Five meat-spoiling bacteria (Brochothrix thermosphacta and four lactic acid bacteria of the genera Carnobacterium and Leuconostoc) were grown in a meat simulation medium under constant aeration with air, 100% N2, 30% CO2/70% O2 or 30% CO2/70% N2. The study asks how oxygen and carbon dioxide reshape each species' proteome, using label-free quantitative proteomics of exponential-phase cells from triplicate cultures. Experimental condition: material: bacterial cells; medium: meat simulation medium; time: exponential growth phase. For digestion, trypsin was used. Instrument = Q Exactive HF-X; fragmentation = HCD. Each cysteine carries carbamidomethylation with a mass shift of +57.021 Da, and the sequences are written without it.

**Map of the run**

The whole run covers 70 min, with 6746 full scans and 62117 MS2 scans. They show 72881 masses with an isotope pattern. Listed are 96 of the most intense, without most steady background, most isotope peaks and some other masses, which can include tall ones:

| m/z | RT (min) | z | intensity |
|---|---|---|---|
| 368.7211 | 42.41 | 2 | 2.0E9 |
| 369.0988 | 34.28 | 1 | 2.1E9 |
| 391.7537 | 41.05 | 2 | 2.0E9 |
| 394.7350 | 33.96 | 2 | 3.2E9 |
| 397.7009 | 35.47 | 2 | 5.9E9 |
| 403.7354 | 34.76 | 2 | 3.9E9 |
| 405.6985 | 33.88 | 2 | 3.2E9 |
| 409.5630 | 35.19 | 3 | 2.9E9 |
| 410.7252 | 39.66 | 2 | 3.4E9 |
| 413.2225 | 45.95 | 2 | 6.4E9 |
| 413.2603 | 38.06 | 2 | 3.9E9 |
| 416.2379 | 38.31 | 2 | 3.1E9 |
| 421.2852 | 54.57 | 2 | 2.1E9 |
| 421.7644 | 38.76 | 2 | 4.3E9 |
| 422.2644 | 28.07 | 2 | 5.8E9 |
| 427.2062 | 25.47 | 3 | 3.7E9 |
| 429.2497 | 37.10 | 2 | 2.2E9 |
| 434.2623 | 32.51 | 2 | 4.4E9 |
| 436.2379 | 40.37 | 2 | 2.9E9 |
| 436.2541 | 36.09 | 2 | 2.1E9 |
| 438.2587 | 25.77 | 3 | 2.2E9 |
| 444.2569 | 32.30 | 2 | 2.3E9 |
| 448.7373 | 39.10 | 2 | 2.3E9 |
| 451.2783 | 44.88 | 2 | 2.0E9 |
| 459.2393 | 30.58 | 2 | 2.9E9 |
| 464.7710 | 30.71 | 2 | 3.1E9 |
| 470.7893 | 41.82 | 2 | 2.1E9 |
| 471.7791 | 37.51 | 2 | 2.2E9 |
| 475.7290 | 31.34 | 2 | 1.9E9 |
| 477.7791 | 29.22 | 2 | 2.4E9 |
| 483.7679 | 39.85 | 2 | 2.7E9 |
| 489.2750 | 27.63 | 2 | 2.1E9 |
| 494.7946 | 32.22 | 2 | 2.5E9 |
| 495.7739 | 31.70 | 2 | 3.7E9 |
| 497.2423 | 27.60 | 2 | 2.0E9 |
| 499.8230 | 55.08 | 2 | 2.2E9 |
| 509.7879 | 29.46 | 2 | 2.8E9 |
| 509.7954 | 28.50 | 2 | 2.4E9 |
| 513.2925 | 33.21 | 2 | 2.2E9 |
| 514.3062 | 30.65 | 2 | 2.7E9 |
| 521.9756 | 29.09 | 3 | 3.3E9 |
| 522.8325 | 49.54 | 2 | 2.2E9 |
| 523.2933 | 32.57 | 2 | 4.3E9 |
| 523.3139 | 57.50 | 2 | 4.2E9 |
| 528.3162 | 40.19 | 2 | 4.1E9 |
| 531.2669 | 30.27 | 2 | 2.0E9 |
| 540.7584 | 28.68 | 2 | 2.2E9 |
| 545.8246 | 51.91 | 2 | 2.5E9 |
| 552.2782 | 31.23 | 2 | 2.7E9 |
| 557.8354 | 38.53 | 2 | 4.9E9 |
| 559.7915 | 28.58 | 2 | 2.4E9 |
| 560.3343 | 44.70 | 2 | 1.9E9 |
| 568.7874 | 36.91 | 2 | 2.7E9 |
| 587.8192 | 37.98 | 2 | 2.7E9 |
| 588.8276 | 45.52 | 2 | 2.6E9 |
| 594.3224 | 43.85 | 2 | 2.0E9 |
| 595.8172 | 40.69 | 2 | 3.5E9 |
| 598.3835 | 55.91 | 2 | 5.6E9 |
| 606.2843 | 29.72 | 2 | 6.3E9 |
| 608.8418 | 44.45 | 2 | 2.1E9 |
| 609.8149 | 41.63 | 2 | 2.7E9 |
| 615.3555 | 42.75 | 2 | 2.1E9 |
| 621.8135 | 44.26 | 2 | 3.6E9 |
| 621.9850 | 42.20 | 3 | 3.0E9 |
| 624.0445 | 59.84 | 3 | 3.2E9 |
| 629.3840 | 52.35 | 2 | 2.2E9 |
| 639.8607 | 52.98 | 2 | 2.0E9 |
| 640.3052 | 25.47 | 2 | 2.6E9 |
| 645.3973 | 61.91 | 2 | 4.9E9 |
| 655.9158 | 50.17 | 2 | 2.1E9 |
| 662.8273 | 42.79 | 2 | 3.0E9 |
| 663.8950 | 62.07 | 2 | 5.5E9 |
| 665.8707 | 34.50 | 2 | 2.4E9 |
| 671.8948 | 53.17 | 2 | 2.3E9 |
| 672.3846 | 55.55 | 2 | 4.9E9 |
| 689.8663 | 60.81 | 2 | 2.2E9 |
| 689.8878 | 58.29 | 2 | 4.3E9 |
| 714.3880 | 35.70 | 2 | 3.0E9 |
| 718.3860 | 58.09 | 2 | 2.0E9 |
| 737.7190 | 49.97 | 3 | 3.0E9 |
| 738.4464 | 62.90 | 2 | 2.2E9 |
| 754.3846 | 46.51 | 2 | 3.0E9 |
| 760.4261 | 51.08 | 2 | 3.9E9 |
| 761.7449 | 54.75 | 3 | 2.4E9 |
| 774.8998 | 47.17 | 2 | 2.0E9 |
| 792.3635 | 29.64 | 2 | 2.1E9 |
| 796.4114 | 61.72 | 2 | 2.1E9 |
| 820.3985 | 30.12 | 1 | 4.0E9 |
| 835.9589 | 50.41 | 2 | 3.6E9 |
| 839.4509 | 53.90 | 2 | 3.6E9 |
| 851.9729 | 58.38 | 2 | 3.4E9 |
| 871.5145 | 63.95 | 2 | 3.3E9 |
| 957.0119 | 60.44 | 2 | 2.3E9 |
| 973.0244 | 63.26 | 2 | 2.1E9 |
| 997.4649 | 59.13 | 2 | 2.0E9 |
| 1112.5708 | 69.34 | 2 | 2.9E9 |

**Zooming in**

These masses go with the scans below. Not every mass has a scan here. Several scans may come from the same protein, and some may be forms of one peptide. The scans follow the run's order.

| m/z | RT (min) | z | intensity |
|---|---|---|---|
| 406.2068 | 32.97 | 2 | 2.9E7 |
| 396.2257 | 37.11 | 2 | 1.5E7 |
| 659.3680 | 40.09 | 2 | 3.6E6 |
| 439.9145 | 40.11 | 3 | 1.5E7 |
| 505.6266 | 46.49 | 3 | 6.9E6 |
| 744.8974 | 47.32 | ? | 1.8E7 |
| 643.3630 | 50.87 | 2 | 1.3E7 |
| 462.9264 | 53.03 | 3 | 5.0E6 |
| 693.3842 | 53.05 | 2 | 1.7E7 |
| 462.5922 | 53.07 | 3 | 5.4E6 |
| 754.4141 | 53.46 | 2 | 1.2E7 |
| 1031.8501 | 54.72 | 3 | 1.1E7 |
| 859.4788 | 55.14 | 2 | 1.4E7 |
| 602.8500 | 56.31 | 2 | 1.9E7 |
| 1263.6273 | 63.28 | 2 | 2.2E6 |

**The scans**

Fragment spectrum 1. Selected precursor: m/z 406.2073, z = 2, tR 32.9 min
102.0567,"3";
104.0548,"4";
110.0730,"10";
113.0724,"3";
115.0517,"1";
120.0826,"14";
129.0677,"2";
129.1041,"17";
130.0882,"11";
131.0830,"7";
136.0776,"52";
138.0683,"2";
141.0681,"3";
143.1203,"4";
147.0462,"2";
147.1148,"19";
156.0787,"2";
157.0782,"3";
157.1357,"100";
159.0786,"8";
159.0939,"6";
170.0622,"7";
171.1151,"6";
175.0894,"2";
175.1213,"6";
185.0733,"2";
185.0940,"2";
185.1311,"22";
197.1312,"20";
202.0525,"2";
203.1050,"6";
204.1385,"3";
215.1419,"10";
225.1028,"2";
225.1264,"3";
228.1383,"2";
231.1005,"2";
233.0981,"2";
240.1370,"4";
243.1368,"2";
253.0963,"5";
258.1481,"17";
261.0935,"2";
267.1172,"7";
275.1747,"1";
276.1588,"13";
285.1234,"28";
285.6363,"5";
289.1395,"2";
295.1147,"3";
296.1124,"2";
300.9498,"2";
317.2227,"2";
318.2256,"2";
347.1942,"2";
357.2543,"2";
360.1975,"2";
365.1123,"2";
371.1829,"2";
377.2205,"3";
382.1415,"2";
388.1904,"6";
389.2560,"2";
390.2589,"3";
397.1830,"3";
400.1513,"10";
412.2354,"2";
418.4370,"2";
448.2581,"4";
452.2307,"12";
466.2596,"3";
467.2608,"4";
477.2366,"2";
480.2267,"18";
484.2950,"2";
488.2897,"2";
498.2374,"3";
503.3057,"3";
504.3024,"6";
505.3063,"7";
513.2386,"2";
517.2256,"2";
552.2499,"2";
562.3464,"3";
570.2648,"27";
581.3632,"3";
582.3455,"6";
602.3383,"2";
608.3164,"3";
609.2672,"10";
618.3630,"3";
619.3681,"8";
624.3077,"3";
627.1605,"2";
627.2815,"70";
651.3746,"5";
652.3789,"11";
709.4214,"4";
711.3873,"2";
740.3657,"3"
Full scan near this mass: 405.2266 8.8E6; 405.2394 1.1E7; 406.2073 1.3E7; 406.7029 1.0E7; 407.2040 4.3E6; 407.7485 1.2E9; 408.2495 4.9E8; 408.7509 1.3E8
Explained peaks:
102.0567 → imm E
110.0730 → imm H
157.1357 → a2+
185.1311 → b2+
228.1383 → int. LGG
285.1234 → y2+
285.6363 → y5++
382.1415 → y3-H2O+
400.1513 → y3+
513.2386 → y4+
552.2499 → y5-H2O+
570.2648 → y5+
609.2672 → y6-H2O+
627.2815 → y6+
740.3657 → y7+
Candidate: ALGGLDHE
Posterior probability: 98%

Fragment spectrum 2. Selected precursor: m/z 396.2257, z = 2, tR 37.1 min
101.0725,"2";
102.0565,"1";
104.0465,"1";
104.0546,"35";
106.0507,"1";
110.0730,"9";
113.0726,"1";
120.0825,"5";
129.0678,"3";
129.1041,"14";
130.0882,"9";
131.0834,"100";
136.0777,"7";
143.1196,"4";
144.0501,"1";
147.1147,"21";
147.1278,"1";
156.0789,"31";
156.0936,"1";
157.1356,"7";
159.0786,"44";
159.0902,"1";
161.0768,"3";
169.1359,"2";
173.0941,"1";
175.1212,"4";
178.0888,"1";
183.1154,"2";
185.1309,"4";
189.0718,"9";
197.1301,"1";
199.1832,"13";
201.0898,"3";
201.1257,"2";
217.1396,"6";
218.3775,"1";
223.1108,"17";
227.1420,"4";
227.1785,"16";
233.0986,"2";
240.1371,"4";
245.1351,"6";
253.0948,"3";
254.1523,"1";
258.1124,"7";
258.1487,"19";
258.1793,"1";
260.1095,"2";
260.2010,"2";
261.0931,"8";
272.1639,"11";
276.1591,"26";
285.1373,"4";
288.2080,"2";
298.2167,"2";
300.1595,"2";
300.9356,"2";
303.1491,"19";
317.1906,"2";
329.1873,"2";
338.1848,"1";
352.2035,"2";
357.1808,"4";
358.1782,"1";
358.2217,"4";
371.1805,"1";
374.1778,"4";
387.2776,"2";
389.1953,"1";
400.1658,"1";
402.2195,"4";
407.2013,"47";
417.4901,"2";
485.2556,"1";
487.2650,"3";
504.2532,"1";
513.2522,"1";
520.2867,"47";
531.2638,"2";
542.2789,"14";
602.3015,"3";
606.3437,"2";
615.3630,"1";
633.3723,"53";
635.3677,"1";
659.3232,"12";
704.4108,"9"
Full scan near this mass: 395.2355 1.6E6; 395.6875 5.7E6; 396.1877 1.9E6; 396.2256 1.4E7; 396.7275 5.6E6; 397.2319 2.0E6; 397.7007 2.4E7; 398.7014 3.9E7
Explained peaks:
102.0565 → imm E
104.0546 → imm M
129.1041 → y1-H2O+
130.0882 → y1-NH3+
131.0834 → a2+
147.1147 → y1+
157.1356 → int. AL-CO
159.0786 → b2+
185.1309 → int. AL
199.1832 → int. LL-CO
217.1396 → int. LM-CO
227.1785 → int. LL
233.0986 → int. ME-CO
245.1351 → int. LM
254.1523 → b3-H2O+
258.1487 → y2-H2O+
261.0931 → int. ME
272.1639 → b3+
276.1591 → y2+
298.2167 → int. ALL
317.1906 → y5++
358.2217 → int. LLM
374.1778 → int. LME
407.2013 → y3+
487.2650 → int. LLME
520.2867 → y4+
615.3630 → y5-H2O+
633.3723 → y5+
704.4108 → y6+
Candidate: SALLMEK
Posterior probability: 99%

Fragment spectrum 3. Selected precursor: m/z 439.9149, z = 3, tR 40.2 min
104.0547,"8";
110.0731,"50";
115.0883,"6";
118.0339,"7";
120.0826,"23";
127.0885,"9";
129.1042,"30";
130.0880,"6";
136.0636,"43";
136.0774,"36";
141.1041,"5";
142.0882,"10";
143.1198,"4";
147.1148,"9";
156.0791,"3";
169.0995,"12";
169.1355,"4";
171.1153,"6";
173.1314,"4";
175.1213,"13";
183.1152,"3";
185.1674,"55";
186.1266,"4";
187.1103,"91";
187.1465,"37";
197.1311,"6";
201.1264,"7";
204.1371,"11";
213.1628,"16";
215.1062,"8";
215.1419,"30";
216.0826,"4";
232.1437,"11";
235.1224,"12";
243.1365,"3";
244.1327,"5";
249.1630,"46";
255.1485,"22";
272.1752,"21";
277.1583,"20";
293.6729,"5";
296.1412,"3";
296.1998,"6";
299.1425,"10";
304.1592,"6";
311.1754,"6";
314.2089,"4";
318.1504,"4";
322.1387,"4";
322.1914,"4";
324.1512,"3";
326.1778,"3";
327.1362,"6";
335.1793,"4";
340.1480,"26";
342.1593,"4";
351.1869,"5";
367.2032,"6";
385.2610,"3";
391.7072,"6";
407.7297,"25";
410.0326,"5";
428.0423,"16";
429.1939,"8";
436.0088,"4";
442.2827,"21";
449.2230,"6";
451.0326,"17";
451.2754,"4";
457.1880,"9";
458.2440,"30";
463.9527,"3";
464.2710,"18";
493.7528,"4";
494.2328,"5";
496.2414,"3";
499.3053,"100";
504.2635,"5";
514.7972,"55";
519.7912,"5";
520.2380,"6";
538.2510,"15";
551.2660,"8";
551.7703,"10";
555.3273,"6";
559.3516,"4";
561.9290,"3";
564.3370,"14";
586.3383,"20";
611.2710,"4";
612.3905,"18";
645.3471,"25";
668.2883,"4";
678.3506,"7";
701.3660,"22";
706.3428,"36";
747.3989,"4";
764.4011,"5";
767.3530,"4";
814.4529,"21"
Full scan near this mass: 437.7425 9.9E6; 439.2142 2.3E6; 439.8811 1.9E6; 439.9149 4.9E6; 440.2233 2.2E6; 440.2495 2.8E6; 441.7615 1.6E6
Explained peaks:
104.0547 → imm M
110.0731 → imm H
175.1213 → y1+
255.1485 → y2-NH3+
272.1752 → y2+
322.1387 → b3-H2O+
340.1480 → b3+
367.2032 → int. PTPA
385.2610 → y3+
442.2827 → y4+
499.3053 → y5+
520.2380 → b5-H2O+
538.2510 → b5+
612.3905 → y6+
678.3506 → a7+
706.3428 → b7+
Candidate: AMHPTPALGGLPR
Posterior probability: 99%

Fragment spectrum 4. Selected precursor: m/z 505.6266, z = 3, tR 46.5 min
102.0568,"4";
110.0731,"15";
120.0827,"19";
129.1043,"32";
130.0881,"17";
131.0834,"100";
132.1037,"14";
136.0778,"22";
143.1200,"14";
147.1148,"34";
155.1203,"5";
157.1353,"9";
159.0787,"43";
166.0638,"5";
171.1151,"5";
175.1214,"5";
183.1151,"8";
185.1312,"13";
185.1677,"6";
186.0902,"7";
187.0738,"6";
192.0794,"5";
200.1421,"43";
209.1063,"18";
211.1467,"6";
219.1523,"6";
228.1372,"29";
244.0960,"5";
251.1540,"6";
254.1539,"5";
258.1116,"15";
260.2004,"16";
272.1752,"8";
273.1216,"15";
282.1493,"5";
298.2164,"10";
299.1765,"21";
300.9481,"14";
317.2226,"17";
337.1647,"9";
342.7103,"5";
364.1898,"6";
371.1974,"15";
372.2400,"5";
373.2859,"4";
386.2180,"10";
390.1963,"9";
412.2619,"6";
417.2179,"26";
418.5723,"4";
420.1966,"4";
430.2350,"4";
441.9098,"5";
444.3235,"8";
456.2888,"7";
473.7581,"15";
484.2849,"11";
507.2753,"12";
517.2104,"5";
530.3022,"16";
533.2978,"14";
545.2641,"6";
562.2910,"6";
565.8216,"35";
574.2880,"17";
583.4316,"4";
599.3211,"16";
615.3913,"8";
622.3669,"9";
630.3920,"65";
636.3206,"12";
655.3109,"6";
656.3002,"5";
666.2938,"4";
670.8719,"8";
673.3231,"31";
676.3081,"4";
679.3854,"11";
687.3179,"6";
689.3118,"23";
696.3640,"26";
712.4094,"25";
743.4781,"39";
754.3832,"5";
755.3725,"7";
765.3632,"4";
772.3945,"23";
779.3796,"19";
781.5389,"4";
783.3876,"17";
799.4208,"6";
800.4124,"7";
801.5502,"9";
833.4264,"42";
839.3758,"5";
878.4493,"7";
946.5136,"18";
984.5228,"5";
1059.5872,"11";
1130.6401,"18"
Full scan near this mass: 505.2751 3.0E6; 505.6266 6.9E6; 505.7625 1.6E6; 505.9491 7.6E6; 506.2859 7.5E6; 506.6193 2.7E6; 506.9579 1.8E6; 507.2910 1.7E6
Explained peaks:
102.0568 → imm E
129.1043 → y1-H2O+
130.0881 → y1-NH3+
147.1148 → y1+
258.1116 → int. GEA
260.2004 → y2+
298.2164 → int. ALL
337.1647 → b6++
371.1974 → int. IGEA
372.2400 → y7++
373.2859 → y3+
430.2350 → b4+
444.3235 → y4+
545.2641 → b5+
630.3920 → y6+
655.3109 → b6-H2O+
656.3002 → b6-NH3+
673.3231 → b6+
743.4781 → y7+
754.3832 → b7-H2O+
755.3725 → b7-NH3+
772.3945 → b7+
Candidate: TKAEDQVIGEALLK
Posterior probability: 99%
Likely co-fragmented peptide: SANIALIHYTDGIK/3 at m/z 505.95, with b2+ 159.0787, b3+ 273.1216, y3+ 317.2226, y5+ 533.2978, y6+ 696.3640, y7+ 833.4264, y8+ 946.5136, y10+ 1130.6401

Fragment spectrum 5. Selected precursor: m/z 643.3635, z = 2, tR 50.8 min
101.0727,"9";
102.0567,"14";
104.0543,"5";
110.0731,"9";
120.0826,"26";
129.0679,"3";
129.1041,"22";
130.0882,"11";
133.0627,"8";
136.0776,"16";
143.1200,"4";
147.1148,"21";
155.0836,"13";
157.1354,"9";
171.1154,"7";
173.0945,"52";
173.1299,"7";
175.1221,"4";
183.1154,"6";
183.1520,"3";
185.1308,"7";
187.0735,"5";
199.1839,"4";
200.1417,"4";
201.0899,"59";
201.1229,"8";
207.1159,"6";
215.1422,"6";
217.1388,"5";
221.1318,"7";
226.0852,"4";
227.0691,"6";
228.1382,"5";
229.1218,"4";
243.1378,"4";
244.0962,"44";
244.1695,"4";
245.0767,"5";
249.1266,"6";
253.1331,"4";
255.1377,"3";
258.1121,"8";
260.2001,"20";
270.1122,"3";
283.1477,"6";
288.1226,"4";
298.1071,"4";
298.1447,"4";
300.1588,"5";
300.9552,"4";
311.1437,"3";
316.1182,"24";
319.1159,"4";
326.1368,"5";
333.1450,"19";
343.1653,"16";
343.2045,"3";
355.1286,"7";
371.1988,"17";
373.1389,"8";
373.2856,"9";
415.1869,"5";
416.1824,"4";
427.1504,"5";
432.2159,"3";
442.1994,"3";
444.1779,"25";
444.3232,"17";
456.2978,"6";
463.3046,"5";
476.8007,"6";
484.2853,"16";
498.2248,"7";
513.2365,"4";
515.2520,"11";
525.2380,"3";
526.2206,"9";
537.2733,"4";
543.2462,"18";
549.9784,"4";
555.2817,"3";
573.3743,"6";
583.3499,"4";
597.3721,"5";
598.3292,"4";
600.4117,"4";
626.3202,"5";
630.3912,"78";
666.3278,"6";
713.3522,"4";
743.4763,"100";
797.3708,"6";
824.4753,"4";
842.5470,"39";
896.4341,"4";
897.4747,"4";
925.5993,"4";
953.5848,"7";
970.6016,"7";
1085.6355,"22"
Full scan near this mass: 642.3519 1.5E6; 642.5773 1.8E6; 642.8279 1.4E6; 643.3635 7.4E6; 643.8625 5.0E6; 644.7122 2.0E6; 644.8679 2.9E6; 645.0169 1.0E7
Compared with scan 4, the neutral mass is about 229.15 Da lighter. The peaks in common include scan 4's y1+, y2+, y3+, y4+, y6+ and y7+. Moved by the same mass: that scan's b4+ to 201.0899 (b2+ here), b5+ to 316.1182 (b3+ here), b6+ to 444.1779 (b4+ here), b7+ to 543.2462 (b5+ here).
Explained peaks:
101.0727 → imm Q
102.0567 → imm E
129.1041 → y1-H2O+
130.0882 → y1-NH3+
143.1200 → int. IG-CO
147.1148 → y1+
157.1354 → int. AL-CO
171.1154 → int. IG
173.0945 → a2+
185.1308 → int. AL
187.0735 → int. GE
200.1417 → int. QV-CO
201.0899 → b2+
228.1382 → int. QV
244.0962 → int. DQ
258.1121 → int. GEA
260.2001 → y2+
288.1226 → a3+
298.1071 → b3-H2O+
300.1588 → int. IGE
316.1182 → b3+
343.1653 → int. DQV
355.1286 → int. EDQ-H2O
371.1988 → int. IGEA
373.1389 → int. EDQ
373.2856 → y3+
416.1824 → a4+
427.1504 → b4-NH3+
444.1779 → b4+
444.3232 → y4+
476.8007 → y9-H2O++
515.2520 → a5+
525.2380 → b5-H2O+
526.2206 → b5-NH3+
543.2462 → b5+
630.3912 → y6+
713.3522 → b7+
743.4763 → y7+
842.5470 → y8+
953.5848 → y9-NH3+
970.6016 → y9+
1085.6355 → y10+
Candidate: AEDQVIGEALLK
Posterior probability: 99%

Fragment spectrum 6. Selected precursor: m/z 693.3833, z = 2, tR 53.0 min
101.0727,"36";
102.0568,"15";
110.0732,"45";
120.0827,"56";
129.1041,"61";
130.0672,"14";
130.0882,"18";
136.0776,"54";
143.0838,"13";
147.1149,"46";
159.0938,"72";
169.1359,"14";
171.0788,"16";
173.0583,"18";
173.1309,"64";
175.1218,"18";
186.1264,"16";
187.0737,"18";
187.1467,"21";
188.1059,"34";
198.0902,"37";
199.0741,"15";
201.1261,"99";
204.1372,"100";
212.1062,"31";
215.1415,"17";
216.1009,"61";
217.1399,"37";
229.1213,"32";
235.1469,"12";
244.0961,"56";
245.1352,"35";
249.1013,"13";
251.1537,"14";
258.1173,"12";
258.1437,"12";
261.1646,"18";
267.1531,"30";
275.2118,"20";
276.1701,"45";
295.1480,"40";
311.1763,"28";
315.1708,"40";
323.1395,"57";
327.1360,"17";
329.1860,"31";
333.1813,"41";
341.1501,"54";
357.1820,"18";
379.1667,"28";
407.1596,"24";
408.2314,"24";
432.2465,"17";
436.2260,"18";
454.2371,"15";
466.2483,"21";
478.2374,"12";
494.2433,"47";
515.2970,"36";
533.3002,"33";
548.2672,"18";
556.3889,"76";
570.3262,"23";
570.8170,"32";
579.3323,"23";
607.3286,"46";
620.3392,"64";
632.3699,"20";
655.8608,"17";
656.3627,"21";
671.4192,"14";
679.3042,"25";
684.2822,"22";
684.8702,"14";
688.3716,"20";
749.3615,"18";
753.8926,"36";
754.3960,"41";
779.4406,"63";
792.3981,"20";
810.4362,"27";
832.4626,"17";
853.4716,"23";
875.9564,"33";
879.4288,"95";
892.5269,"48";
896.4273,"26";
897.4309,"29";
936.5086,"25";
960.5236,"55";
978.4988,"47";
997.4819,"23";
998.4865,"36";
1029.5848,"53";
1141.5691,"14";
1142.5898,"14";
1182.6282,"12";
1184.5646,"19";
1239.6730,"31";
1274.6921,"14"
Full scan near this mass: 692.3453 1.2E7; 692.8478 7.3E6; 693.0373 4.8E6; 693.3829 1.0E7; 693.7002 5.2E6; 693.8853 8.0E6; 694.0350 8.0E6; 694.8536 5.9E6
Explained peaks:
101.0727 → imm Q
102.0568 → imm E
110.0732 → imm H
120.0827 → imm F
129.1041 → y1-H2O+
130.0882 → y1-NH3+
147.1149 → y1+
186.1264 → y2-H2O+
201.1261 → a2+
204.1372 → y2+
229.1213 → b2+
315.1708 → y3-H2O+
329.1860 → a3+
333.1813 → y3+
357.1820 → b3+
432.2465 → y4+
466.2483 → a4+
494.2433 → b4+
515.2970 → y9++
533.3002 → y5+
570.3262 → y10-H2O++
570.8170 → y10-NH3++
579.3323 → y10++
607.3286 → b5+
632.3699 → y6+
684.8702 → precursor-NH3++
754.3960 → b6+
779.4406 → y7+
853.4716 → b7+
892.5269 → y8+
936.5086 → b8-H2O+
1029.5848 → y9+
1182.6282 → b10+
Candidate: DIQHLFVTVEGK
Posterior probability: 99%

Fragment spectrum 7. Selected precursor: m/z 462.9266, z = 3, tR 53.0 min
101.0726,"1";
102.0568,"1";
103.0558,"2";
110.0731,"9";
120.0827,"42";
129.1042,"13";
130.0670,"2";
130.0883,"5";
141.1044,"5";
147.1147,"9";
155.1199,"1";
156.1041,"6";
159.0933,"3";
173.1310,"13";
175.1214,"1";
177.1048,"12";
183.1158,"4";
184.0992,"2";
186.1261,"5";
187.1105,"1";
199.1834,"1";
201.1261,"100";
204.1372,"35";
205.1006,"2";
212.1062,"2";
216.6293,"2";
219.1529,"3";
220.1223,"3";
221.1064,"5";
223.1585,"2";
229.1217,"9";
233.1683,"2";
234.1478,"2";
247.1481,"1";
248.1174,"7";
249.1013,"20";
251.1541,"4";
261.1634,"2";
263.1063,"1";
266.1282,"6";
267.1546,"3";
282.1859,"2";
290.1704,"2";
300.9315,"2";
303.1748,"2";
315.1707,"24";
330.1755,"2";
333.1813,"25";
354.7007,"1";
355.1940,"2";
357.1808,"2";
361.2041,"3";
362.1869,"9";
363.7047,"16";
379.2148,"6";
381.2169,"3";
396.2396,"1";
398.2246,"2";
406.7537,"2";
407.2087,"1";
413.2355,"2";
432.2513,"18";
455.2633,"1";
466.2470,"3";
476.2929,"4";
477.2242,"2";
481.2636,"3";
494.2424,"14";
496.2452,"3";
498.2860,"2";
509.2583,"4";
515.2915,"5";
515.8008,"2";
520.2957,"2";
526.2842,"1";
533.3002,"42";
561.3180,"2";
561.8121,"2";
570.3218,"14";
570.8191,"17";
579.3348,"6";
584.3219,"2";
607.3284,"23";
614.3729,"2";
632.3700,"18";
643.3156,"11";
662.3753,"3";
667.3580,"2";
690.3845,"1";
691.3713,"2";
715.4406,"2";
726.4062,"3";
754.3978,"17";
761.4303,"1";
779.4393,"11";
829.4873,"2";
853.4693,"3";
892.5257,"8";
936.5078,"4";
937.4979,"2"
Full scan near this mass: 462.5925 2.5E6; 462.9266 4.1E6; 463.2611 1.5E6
Explained peaks:
101.0726 → imm Q
102.0568 → imm E
110.0731 → imm H
120.0827 → imm F
129.1042 → y1-H2O+
130.0883 → y1-NH3+
147.1147 → y1+
186.1261 → y2-H2O+
187.1105 → y2-NH3+
201.1261 → a2+
204.1372 → y2+
216.6293 → y4++
219.1529 → int. FV-CO
223.1585 → int. HL-CO
229.1217 → b2+
233.1683 → int. LF-CO
247.1481 → int. FV
251.1541 → int. HL
261.1634 → int. LF
266.1282 → int. QH
267.1546 → y5++
315.1707 → y3-H2O+
333.1813 → y3+
357.1808 → b3+
379.2148 → int. IQH
381.2169 → y7-H2O++
398.2246 → int. HLF
432.2513 → y4+
466.2470 → a4+
494.2424 → b4+
515.2915 → y9++
526.2842 → int. QHLF
533.3002 → y5+
570.3218 → y10-H2O++
570.8191 → y10-NH3++
579.3348 → a5+
607.3284 → b5+
632.3700 → y6+
726.4062 → a6+
754.3978 → b6+
761.4303 → y7-H2O+
779.4393 → y7+
853.4693 → b7+
892.5257 → y8+
936.5078 → b8-H2O+
937.4979 → b8-NH3+
Candidate: DIQHLFVTVEGK with an M+1 precursor
Posterior probability: 99%

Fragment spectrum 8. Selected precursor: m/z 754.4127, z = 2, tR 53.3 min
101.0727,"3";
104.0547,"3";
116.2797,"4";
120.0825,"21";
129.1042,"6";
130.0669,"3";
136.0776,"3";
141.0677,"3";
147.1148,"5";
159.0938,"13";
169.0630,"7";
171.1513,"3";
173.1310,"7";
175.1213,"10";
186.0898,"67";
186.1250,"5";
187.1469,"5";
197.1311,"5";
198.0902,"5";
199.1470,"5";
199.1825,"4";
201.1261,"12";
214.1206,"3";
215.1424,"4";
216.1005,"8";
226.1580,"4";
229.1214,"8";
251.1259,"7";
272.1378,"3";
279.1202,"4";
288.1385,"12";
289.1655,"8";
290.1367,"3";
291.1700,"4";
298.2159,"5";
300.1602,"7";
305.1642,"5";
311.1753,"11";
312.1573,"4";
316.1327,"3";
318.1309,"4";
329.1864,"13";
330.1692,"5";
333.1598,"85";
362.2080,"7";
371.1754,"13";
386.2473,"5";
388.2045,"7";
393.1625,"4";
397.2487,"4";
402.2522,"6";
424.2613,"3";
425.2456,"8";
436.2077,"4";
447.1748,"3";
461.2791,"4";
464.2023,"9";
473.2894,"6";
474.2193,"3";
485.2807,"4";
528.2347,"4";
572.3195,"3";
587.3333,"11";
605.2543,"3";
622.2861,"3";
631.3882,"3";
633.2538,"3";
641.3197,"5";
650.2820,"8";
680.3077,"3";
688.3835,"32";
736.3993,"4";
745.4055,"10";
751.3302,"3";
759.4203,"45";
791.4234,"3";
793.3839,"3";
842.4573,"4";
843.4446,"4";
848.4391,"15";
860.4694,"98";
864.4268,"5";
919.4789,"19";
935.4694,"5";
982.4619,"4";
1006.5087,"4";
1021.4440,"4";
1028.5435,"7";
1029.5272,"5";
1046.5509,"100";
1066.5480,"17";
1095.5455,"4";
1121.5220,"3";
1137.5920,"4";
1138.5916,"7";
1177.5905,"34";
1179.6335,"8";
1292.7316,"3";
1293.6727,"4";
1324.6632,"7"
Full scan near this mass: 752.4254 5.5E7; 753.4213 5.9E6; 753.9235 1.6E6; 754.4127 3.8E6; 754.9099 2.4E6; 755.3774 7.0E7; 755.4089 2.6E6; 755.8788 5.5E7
Explained peaks:
101.0727 → a1+
120.0825 → imm F
129.1042 → y1-H2O+
147.1148 → y1+
198.0902 → b2-H2O+
216.1005 → b2+
291.1700 → y3+
311.1753 → b3-H2O+
312.1573 → b3-NH3+
329.1864 → b3+
362.2080 → y4+
424.2613 → b4-H2O+
425.2456 → b4-NH3+
461.2791 → y5+
572.3195 → b5-NH3+
631.3882 → y7+
745.4055 → precursor-H2O++
791.4234 → y8+
848.4391 → y9+
919.4789 → y10+
1029.5272 → b10-H2O+
1066.5480 → y11+
1179.6335 → y12+
1292.7316 → y13+
Candidate: QSILFAGCGLVAGSK
Posterior probability: 99%
Likely co-fragmented peptide: ANFMWTATNALNR/2 at m/z 755.38, with y1+ 175.1213, b2+ 186.0898, y2+ 289.1655, b3+ 333.1598, y3+ 402.2522, b4+ 464.2023, y4+ 473.2894, y5+ 587.3333, b5+ 650.2820, y6+ 688.3835, b6+ 751.3302, y7+ 759.4203, y8+ 860.4694, y9+ 1046.5509, y10+ 1177.5905, y11+ 1324.6632

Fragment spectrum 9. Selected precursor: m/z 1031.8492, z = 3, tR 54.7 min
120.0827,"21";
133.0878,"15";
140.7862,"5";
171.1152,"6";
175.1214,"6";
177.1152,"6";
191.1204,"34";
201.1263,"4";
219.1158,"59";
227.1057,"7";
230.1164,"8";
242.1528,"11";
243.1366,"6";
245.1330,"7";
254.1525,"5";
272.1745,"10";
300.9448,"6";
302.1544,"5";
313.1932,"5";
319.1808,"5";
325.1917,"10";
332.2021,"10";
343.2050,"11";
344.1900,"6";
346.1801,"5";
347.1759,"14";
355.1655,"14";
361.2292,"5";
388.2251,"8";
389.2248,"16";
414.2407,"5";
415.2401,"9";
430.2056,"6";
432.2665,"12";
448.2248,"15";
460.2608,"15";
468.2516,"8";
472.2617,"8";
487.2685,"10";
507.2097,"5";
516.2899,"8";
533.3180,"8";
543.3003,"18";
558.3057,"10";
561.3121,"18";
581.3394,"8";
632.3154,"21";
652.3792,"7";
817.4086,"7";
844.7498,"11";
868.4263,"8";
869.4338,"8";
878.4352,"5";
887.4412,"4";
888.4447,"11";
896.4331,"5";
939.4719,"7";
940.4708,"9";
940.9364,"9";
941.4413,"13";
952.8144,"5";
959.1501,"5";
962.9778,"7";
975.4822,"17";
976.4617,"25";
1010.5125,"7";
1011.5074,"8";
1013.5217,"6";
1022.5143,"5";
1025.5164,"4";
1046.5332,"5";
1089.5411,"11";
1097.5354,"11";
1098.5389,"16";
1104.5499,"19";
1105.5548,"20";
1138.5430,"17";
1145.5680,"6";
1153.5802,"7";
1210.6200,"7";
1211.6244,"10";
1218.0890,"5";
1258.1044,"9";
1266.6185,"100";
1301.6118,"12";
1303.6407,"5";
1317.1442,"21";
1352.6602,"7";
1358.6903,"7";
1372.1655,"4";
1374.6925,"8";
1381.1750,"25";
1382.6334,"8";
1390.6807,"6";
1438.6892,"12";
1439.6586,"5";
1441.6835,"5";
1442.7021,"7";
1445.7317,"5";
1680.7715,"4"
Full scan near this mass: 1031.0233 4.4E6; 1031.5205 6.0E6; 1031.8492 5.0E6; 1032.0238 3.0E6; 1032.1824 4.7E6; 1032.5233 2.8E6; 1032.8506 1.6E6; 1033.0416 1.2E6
Explained peaks:
120.0827 → imm F
171.1152 → int. IG
175.1214 → y1+
191.1204 → a2+
219.1158 → b2+
227.1057 → int. PE
230.1164 → int. GAT
242.1528 → int. QL
272.1745 → y2+
332.2021 → b3+
343.2050 → int. IGAT
355.1655 → int. PEQ
361.2292 → a4+
389.2248 → b4+
432.2665 → a5+
460.2608 → b5+
468.2516 → int. PEQL
487.2685 → y5+
533.3180 → a6+
543.3003 → b6-H2O+
558.3057 → y6+
561.3121 → b6+
581.3394 → int. PEQLL
652.3792 → int. PEQLLA
817.4086 → y8+
888.4447 → y9+
940.9364 → y17++
941.4413 → y17++ M+1
975.4822 → y10+
976.4617 → y18++
1025.5164 → precursor-H2O+++
1089.5411 → y20++
1138.5430 → y11+
1153.5802 → y21++
1218.0890 → y22++
1258.1044 → y23-NH3++
1266.6185 → y23++
1301.6118 → y12+
1303.6407 → b24++
1317.1442 → y24++
1352.6602 → y25++
1372.1655 → y26-H2O++
1381.1750 → y26++
1438.6892 → y13+
1680.7715 → y15+
Candidate: AFIGATPEQLLAAENQHYYSACVAGSAPR with an M+1 precursor
Posterior probability: 99%

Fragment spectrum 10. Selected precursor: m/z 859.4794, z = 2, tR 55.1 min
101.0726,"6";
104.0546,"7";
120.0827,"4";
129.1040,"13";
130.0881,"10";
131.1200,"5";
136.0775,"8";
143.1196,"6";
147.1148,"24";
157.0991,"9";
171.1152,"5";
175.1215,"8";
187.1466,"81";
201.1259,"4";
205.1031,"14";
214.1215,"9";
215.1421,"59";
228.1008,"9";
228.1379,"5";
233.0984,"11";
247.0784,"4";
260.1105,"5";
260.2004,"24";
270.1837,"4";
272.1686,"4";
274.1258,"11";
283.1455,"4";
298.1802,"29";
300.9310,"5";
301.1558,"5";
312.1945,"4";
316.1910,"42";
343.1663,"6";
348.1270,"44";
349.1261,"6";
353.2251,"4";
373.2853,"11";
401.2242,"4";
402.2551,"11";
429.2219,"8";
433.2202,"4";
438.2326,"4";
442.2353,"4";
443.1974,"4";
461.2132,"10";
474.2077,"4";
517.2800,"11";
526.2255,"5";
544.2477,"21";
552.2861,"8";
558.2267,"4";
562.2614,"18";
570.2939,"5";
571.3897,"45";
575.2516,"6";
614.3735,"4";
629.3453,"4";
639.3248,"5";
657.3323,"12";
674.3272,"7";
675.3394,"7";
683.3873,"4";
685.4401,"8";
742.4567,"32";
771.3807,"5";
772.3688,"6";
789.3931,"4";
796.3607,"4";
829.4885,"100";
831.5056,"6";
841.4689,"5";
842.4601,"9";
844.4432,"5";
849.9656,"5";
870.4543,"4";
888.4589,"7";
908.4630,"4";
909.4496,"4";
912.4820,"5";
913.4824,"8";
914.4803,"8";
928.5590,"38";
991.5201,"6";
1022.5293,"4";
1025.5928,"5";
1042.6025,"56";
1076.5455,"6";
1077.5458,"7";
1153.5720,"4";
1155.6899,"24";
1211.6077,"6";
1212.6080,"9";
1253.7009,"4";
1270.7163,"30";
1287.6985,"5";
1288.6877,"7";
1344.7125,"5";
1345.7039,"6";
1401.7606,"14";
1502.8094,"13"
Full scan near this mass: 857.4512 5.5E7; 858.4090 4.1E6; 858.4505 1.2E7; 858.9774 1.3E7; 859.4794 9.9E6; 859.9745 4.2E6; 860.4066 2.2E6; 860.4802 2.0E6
Explained peaks:
104.0546 → imm M
129.1040 → y1-H2O+
130.0881 → y1-NH3+
147.1148 → y1+
187.1466 → a2+
205.1031 → int. TM-CO
214.1215 → int. NV
215.1421 → b2+
228.1379 → int. LN
233.0984 → int. TM
247.0784 → int. MD
260.2004 → y2+
283.1455 → int. NVS-H2O
298.1802 → b3-H2O+
301.1558 → int. NVS
312.1945 → int. PTL
316.1910 → b3+
343.1663 → int. DLN
348.1270 → int. TMD
373.2853 → y3+
429.2219 → b4-H2O+
442.2353 → int. DLNV
461.2132 → int. LTMD
474.2077 → int. MDLN
544.2477 → b5-H2O+
562.2614 → b5+
571.3897 → y5+
657.3323 → b6-H2O+
685.4401 → y6+
742.4567 → y7+
771.3807 → b7-H2O+
772.3688 → b7-NH3+
789.3931 → b7+
829.4885 → y8+
849.9656 → precursor-H2O++
870.4543 → b8-H2O+
888.4589 → b8+
928.5590 → y9+
1042.6025 → y10+
1155.6899 → y11+
1253.7009 → y12-NH3+
1270.7163 → y12+
1401.7606 → y13+
1502.8094 → y14+
Candidate: TLTMDLNVSGNPTLLK with an M+1 precursor
Posterior probability: 99%

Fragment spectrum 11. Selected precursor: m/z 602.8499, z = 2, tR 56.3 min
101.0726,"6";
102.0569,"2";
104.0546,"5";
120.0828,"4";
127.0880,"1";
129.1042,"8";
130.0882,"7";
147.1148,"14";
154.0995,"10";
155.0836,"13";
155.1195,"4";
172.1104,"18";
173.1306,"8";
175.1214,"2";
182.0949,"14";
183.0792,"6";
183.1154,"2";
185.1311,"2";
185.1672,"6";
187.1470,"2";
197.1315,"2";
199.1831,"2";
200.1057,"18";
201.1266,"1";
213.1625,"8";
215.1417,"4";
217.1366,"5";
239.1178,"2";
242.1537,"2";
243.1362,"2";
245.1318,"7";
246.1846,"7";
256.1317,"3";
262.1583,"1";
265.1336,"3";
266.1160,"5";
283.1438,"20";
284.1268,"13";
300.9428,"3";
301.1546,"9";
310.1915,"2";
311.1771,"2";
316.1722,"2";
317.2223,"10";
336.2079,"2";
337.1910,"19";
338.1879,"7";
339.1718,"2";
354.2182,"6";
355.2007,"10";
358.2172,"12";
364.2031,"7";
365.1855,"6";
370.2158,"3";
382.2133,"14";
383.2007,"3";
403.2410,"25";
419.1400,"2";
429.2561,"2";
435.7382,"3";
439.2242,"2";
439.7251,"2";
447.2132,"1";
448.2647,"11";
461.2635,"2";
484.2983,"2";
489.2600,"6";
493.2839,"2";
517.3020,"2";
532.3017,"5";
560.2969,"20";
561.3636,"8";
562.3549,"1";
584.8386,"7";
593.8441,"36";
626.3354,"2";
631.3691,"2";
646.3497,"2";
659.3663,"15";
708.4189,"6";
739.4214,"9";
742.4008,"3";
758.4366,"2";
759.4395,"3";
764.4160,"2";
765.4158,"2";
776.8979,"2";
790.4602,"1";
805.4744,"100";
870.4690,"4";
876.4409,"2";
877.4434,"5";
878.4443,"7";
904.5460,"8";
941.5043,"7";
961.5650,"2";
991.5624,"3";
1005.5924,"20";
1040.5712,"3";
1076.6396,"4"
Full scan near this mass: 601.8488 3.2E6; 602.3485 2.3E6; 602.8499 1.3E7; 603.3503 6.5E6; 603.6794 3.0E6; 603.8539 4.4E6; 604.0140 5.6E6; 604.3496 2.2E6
Explained peaks:
101.0726 → a1+
104.0546 → imm M
120.0828 → imm F
129.1042 → y1-H2O+
130.0882 → y1-NH3+
147.1148 → y1+
172.1104 → a2+
173.1306 → int. TV-CO
182.0949 → b2-H2O+
183.0792 → b2-NH3+
183.1154 → int. TV-H2O
197.1315 → int. VP
200.1057 → b2+
201.1266 → int. TV
217.1366 → int. PF-CO
245.1318 → int. PF
246.1846 → y2+
283.1438 → b3-H2O+
284.1268 → b3-NH3+
301.1546 → b3+
316.1722 → int. LMA
317.2223 → y3+
358.2172 → int. PFL
382.2133 → b4-H2O+
383.2007 → b4-NH3+
403.2410 → y7++
448.2647 → y4+
489.2600 → int. PFLM
560.2969 → int. PFLMA
593.8441 → precursor-H2O++
626.3354 → b6-H2O+
659.3663 → int. PFLMAV
708.4189 → y6+
739.4214 → b7-H2O+
805.4744 → y7+
870.4690 → b8-H2O+
904.5460 → y8+
941.5043 → b9-H2O+
1005.5924 → y9+
1040.5712 → b10-H2O+
1076.6396 → y10+
Candidate: QATVPFLMAVK
Posterior probability: 99%

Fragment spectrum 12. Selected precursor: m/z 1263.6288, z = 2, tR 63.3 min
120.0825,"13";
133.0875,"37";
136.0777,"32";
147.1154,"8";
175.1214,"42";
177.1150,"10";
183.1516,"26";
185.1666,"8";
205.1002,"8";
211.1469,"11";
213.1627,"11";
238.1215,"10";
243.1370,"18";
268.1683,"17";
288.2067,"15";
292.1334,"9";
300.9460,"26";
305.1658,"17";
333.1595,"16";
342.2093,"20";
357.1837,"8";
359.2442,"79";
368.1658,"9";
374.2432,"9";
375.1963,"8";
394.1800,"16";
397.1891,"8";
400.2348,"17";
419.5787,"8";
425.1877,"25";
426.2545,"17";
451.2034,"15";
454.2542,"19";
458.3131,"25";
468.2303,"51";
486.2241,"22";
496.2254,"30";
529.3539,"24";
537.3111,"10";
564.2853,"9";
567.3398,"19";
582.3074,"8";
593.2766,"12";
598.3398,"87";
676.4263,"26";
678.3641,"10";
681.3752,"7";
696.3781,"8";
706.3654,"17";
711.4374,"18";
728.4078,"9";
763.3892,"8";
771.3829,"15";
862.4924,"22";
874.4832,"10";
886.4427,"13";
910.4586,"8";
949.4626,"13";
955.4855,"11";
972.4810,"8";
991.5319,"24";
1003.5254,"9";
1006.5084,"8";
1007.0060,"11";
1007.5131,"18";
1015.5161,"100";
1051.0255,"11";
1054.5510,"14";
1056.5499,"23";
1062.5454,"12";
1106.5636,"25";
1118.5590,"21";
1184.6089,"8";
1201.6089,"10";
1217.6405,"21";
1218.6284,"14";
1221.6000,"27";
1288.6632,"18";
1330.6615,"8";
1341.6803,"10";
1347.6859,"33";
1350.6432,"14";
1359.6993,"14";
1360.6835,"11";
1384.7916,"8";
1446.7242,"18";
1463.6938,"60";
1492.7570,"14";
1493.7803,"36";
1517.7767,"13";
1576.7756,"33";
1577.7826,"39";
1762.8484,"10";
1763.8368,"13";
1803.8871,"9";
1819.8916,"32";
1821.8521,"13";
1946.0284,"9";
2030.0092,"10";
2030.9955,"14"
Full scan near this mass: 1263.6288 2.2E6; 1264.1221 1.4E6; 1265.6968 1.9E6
Explained peaks:
120.0825 → imm F
136.0777 → imm Y
175.1214 → y1+
183.1516 → int. PI-CO
205.1002 → b2+
211.1469 → int. PI
268.1683 → int. PIG
288.2067 → y2+
292.1334 → int. YGA
359.2442 → y3+
368.1658 → b3+
397.1891 → a4+
425.1877 → b4+
454.2542 → int. PIGW
458.3131 → y4+
468.2303 → a5+
496.2254 → b5+
529.3539 → y5+
567.3398 → int. PIGWL
593.2766 → b6+
676.4263 → y6+
706.3654 → b7+
763.3892 → b8+
862.4924 → y8+
910.4586 → y16++
949.4626 → b9+
991.5319 → y9+
1006.5084 → y18-H2O++
1007.0060 → y18-NH3++
1007.5131 → y18-NH3++ M+1
1015.5161 → y18++
1051.0255 → y19++
1062.5454 → b10+
1106.5636 → y10+
1221.6000 → y11+
1463.6938 → y13+
1576.7756 → y14+
1577.7826 → y14+ M+1
1762.8484 → y15+
1763.8368 → y15+ M+1
1819.8916 → y16+
2030.0092 → y18+
2030.9955 → y18+ M+1
Candidate: GFYGAPIGWLNQDDEGEFAVAIR with an M+1 precursor
Posterior probability: 99%

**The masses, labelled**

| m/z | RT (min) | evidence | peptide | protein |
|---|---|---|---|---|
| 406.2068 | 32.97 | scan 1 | ALGGLDHE | isochorismate synthase (A0AAW8RAE1) |
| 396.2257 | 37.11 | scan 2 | SALLMEK | isochorismate synthase (A0AAW8RAE1) |
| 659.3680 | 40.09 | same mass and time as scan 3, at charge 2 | AMHPTPALGGLPR | isochorismate synthase (A0AAW8RAE1) |
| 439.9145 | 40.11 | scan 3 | AMHPTPALGGLPR | isochorismate synthase (A0AAW8RAE1) |
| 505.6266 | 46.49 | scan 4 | TKAEDQVIGEALLK | isochorismate synthase (A0AAW8RAE1) |
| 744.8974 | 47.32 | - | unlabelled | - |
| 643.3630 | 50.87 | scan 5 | AEDQVIGEALLK | isochorismate synthase (A0AAW8RAE1) |
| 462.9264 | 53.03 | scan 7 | DIQHLFVTVEGK with an M+1 precursor | isochorismate synthase (A0AAW8RAE1) |
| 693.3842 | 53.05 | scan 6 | DIQHLFVTVEGK | isochorismate synthase (A0AAW8RAE1) |
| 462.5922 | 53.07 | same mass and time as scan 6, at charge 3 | DIQHLFVTVEGK | isochorismate synthase (A0AAW8RAE1) |
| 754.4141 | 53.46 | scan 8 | QSILFAGCGLVAGSK | isochorismate synthase (A0AAW8RAE1) |
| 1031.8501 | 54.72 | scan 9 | AFIGATPEQLLAAENQHYYSACVAGSAPR with an M+1 precursor | isochorismate synthase (A0AAW8RAE1) |
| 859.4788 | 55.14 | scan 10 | TLTMDLNVSGNPTLLK with an M+1 precursor | isochorismate synthase (A0AAW8RAE1) |
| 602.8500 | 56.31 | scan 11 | QATVPFLMAVK | isochorismate synthase (A0AAW8RAE1) |
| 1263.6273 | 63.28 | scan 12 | GFYGAPIGWLNQDDEGEFAVAIR with an M+1 precursor | isochorismate synthase (A0AAW8RAE1) |

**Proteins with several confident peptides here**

- Scans 1, 2, 3, 4, 5, 6, 7, 8, 9, 10, 11 and 12: 11 peptides of isochorismate synthase (MX635_02480, A0AAW8RAE1). These scans cover residues 259-287, 290-303, 324-339, 342-353, 355-378, 394-438 and 456-463 of its 463 residues.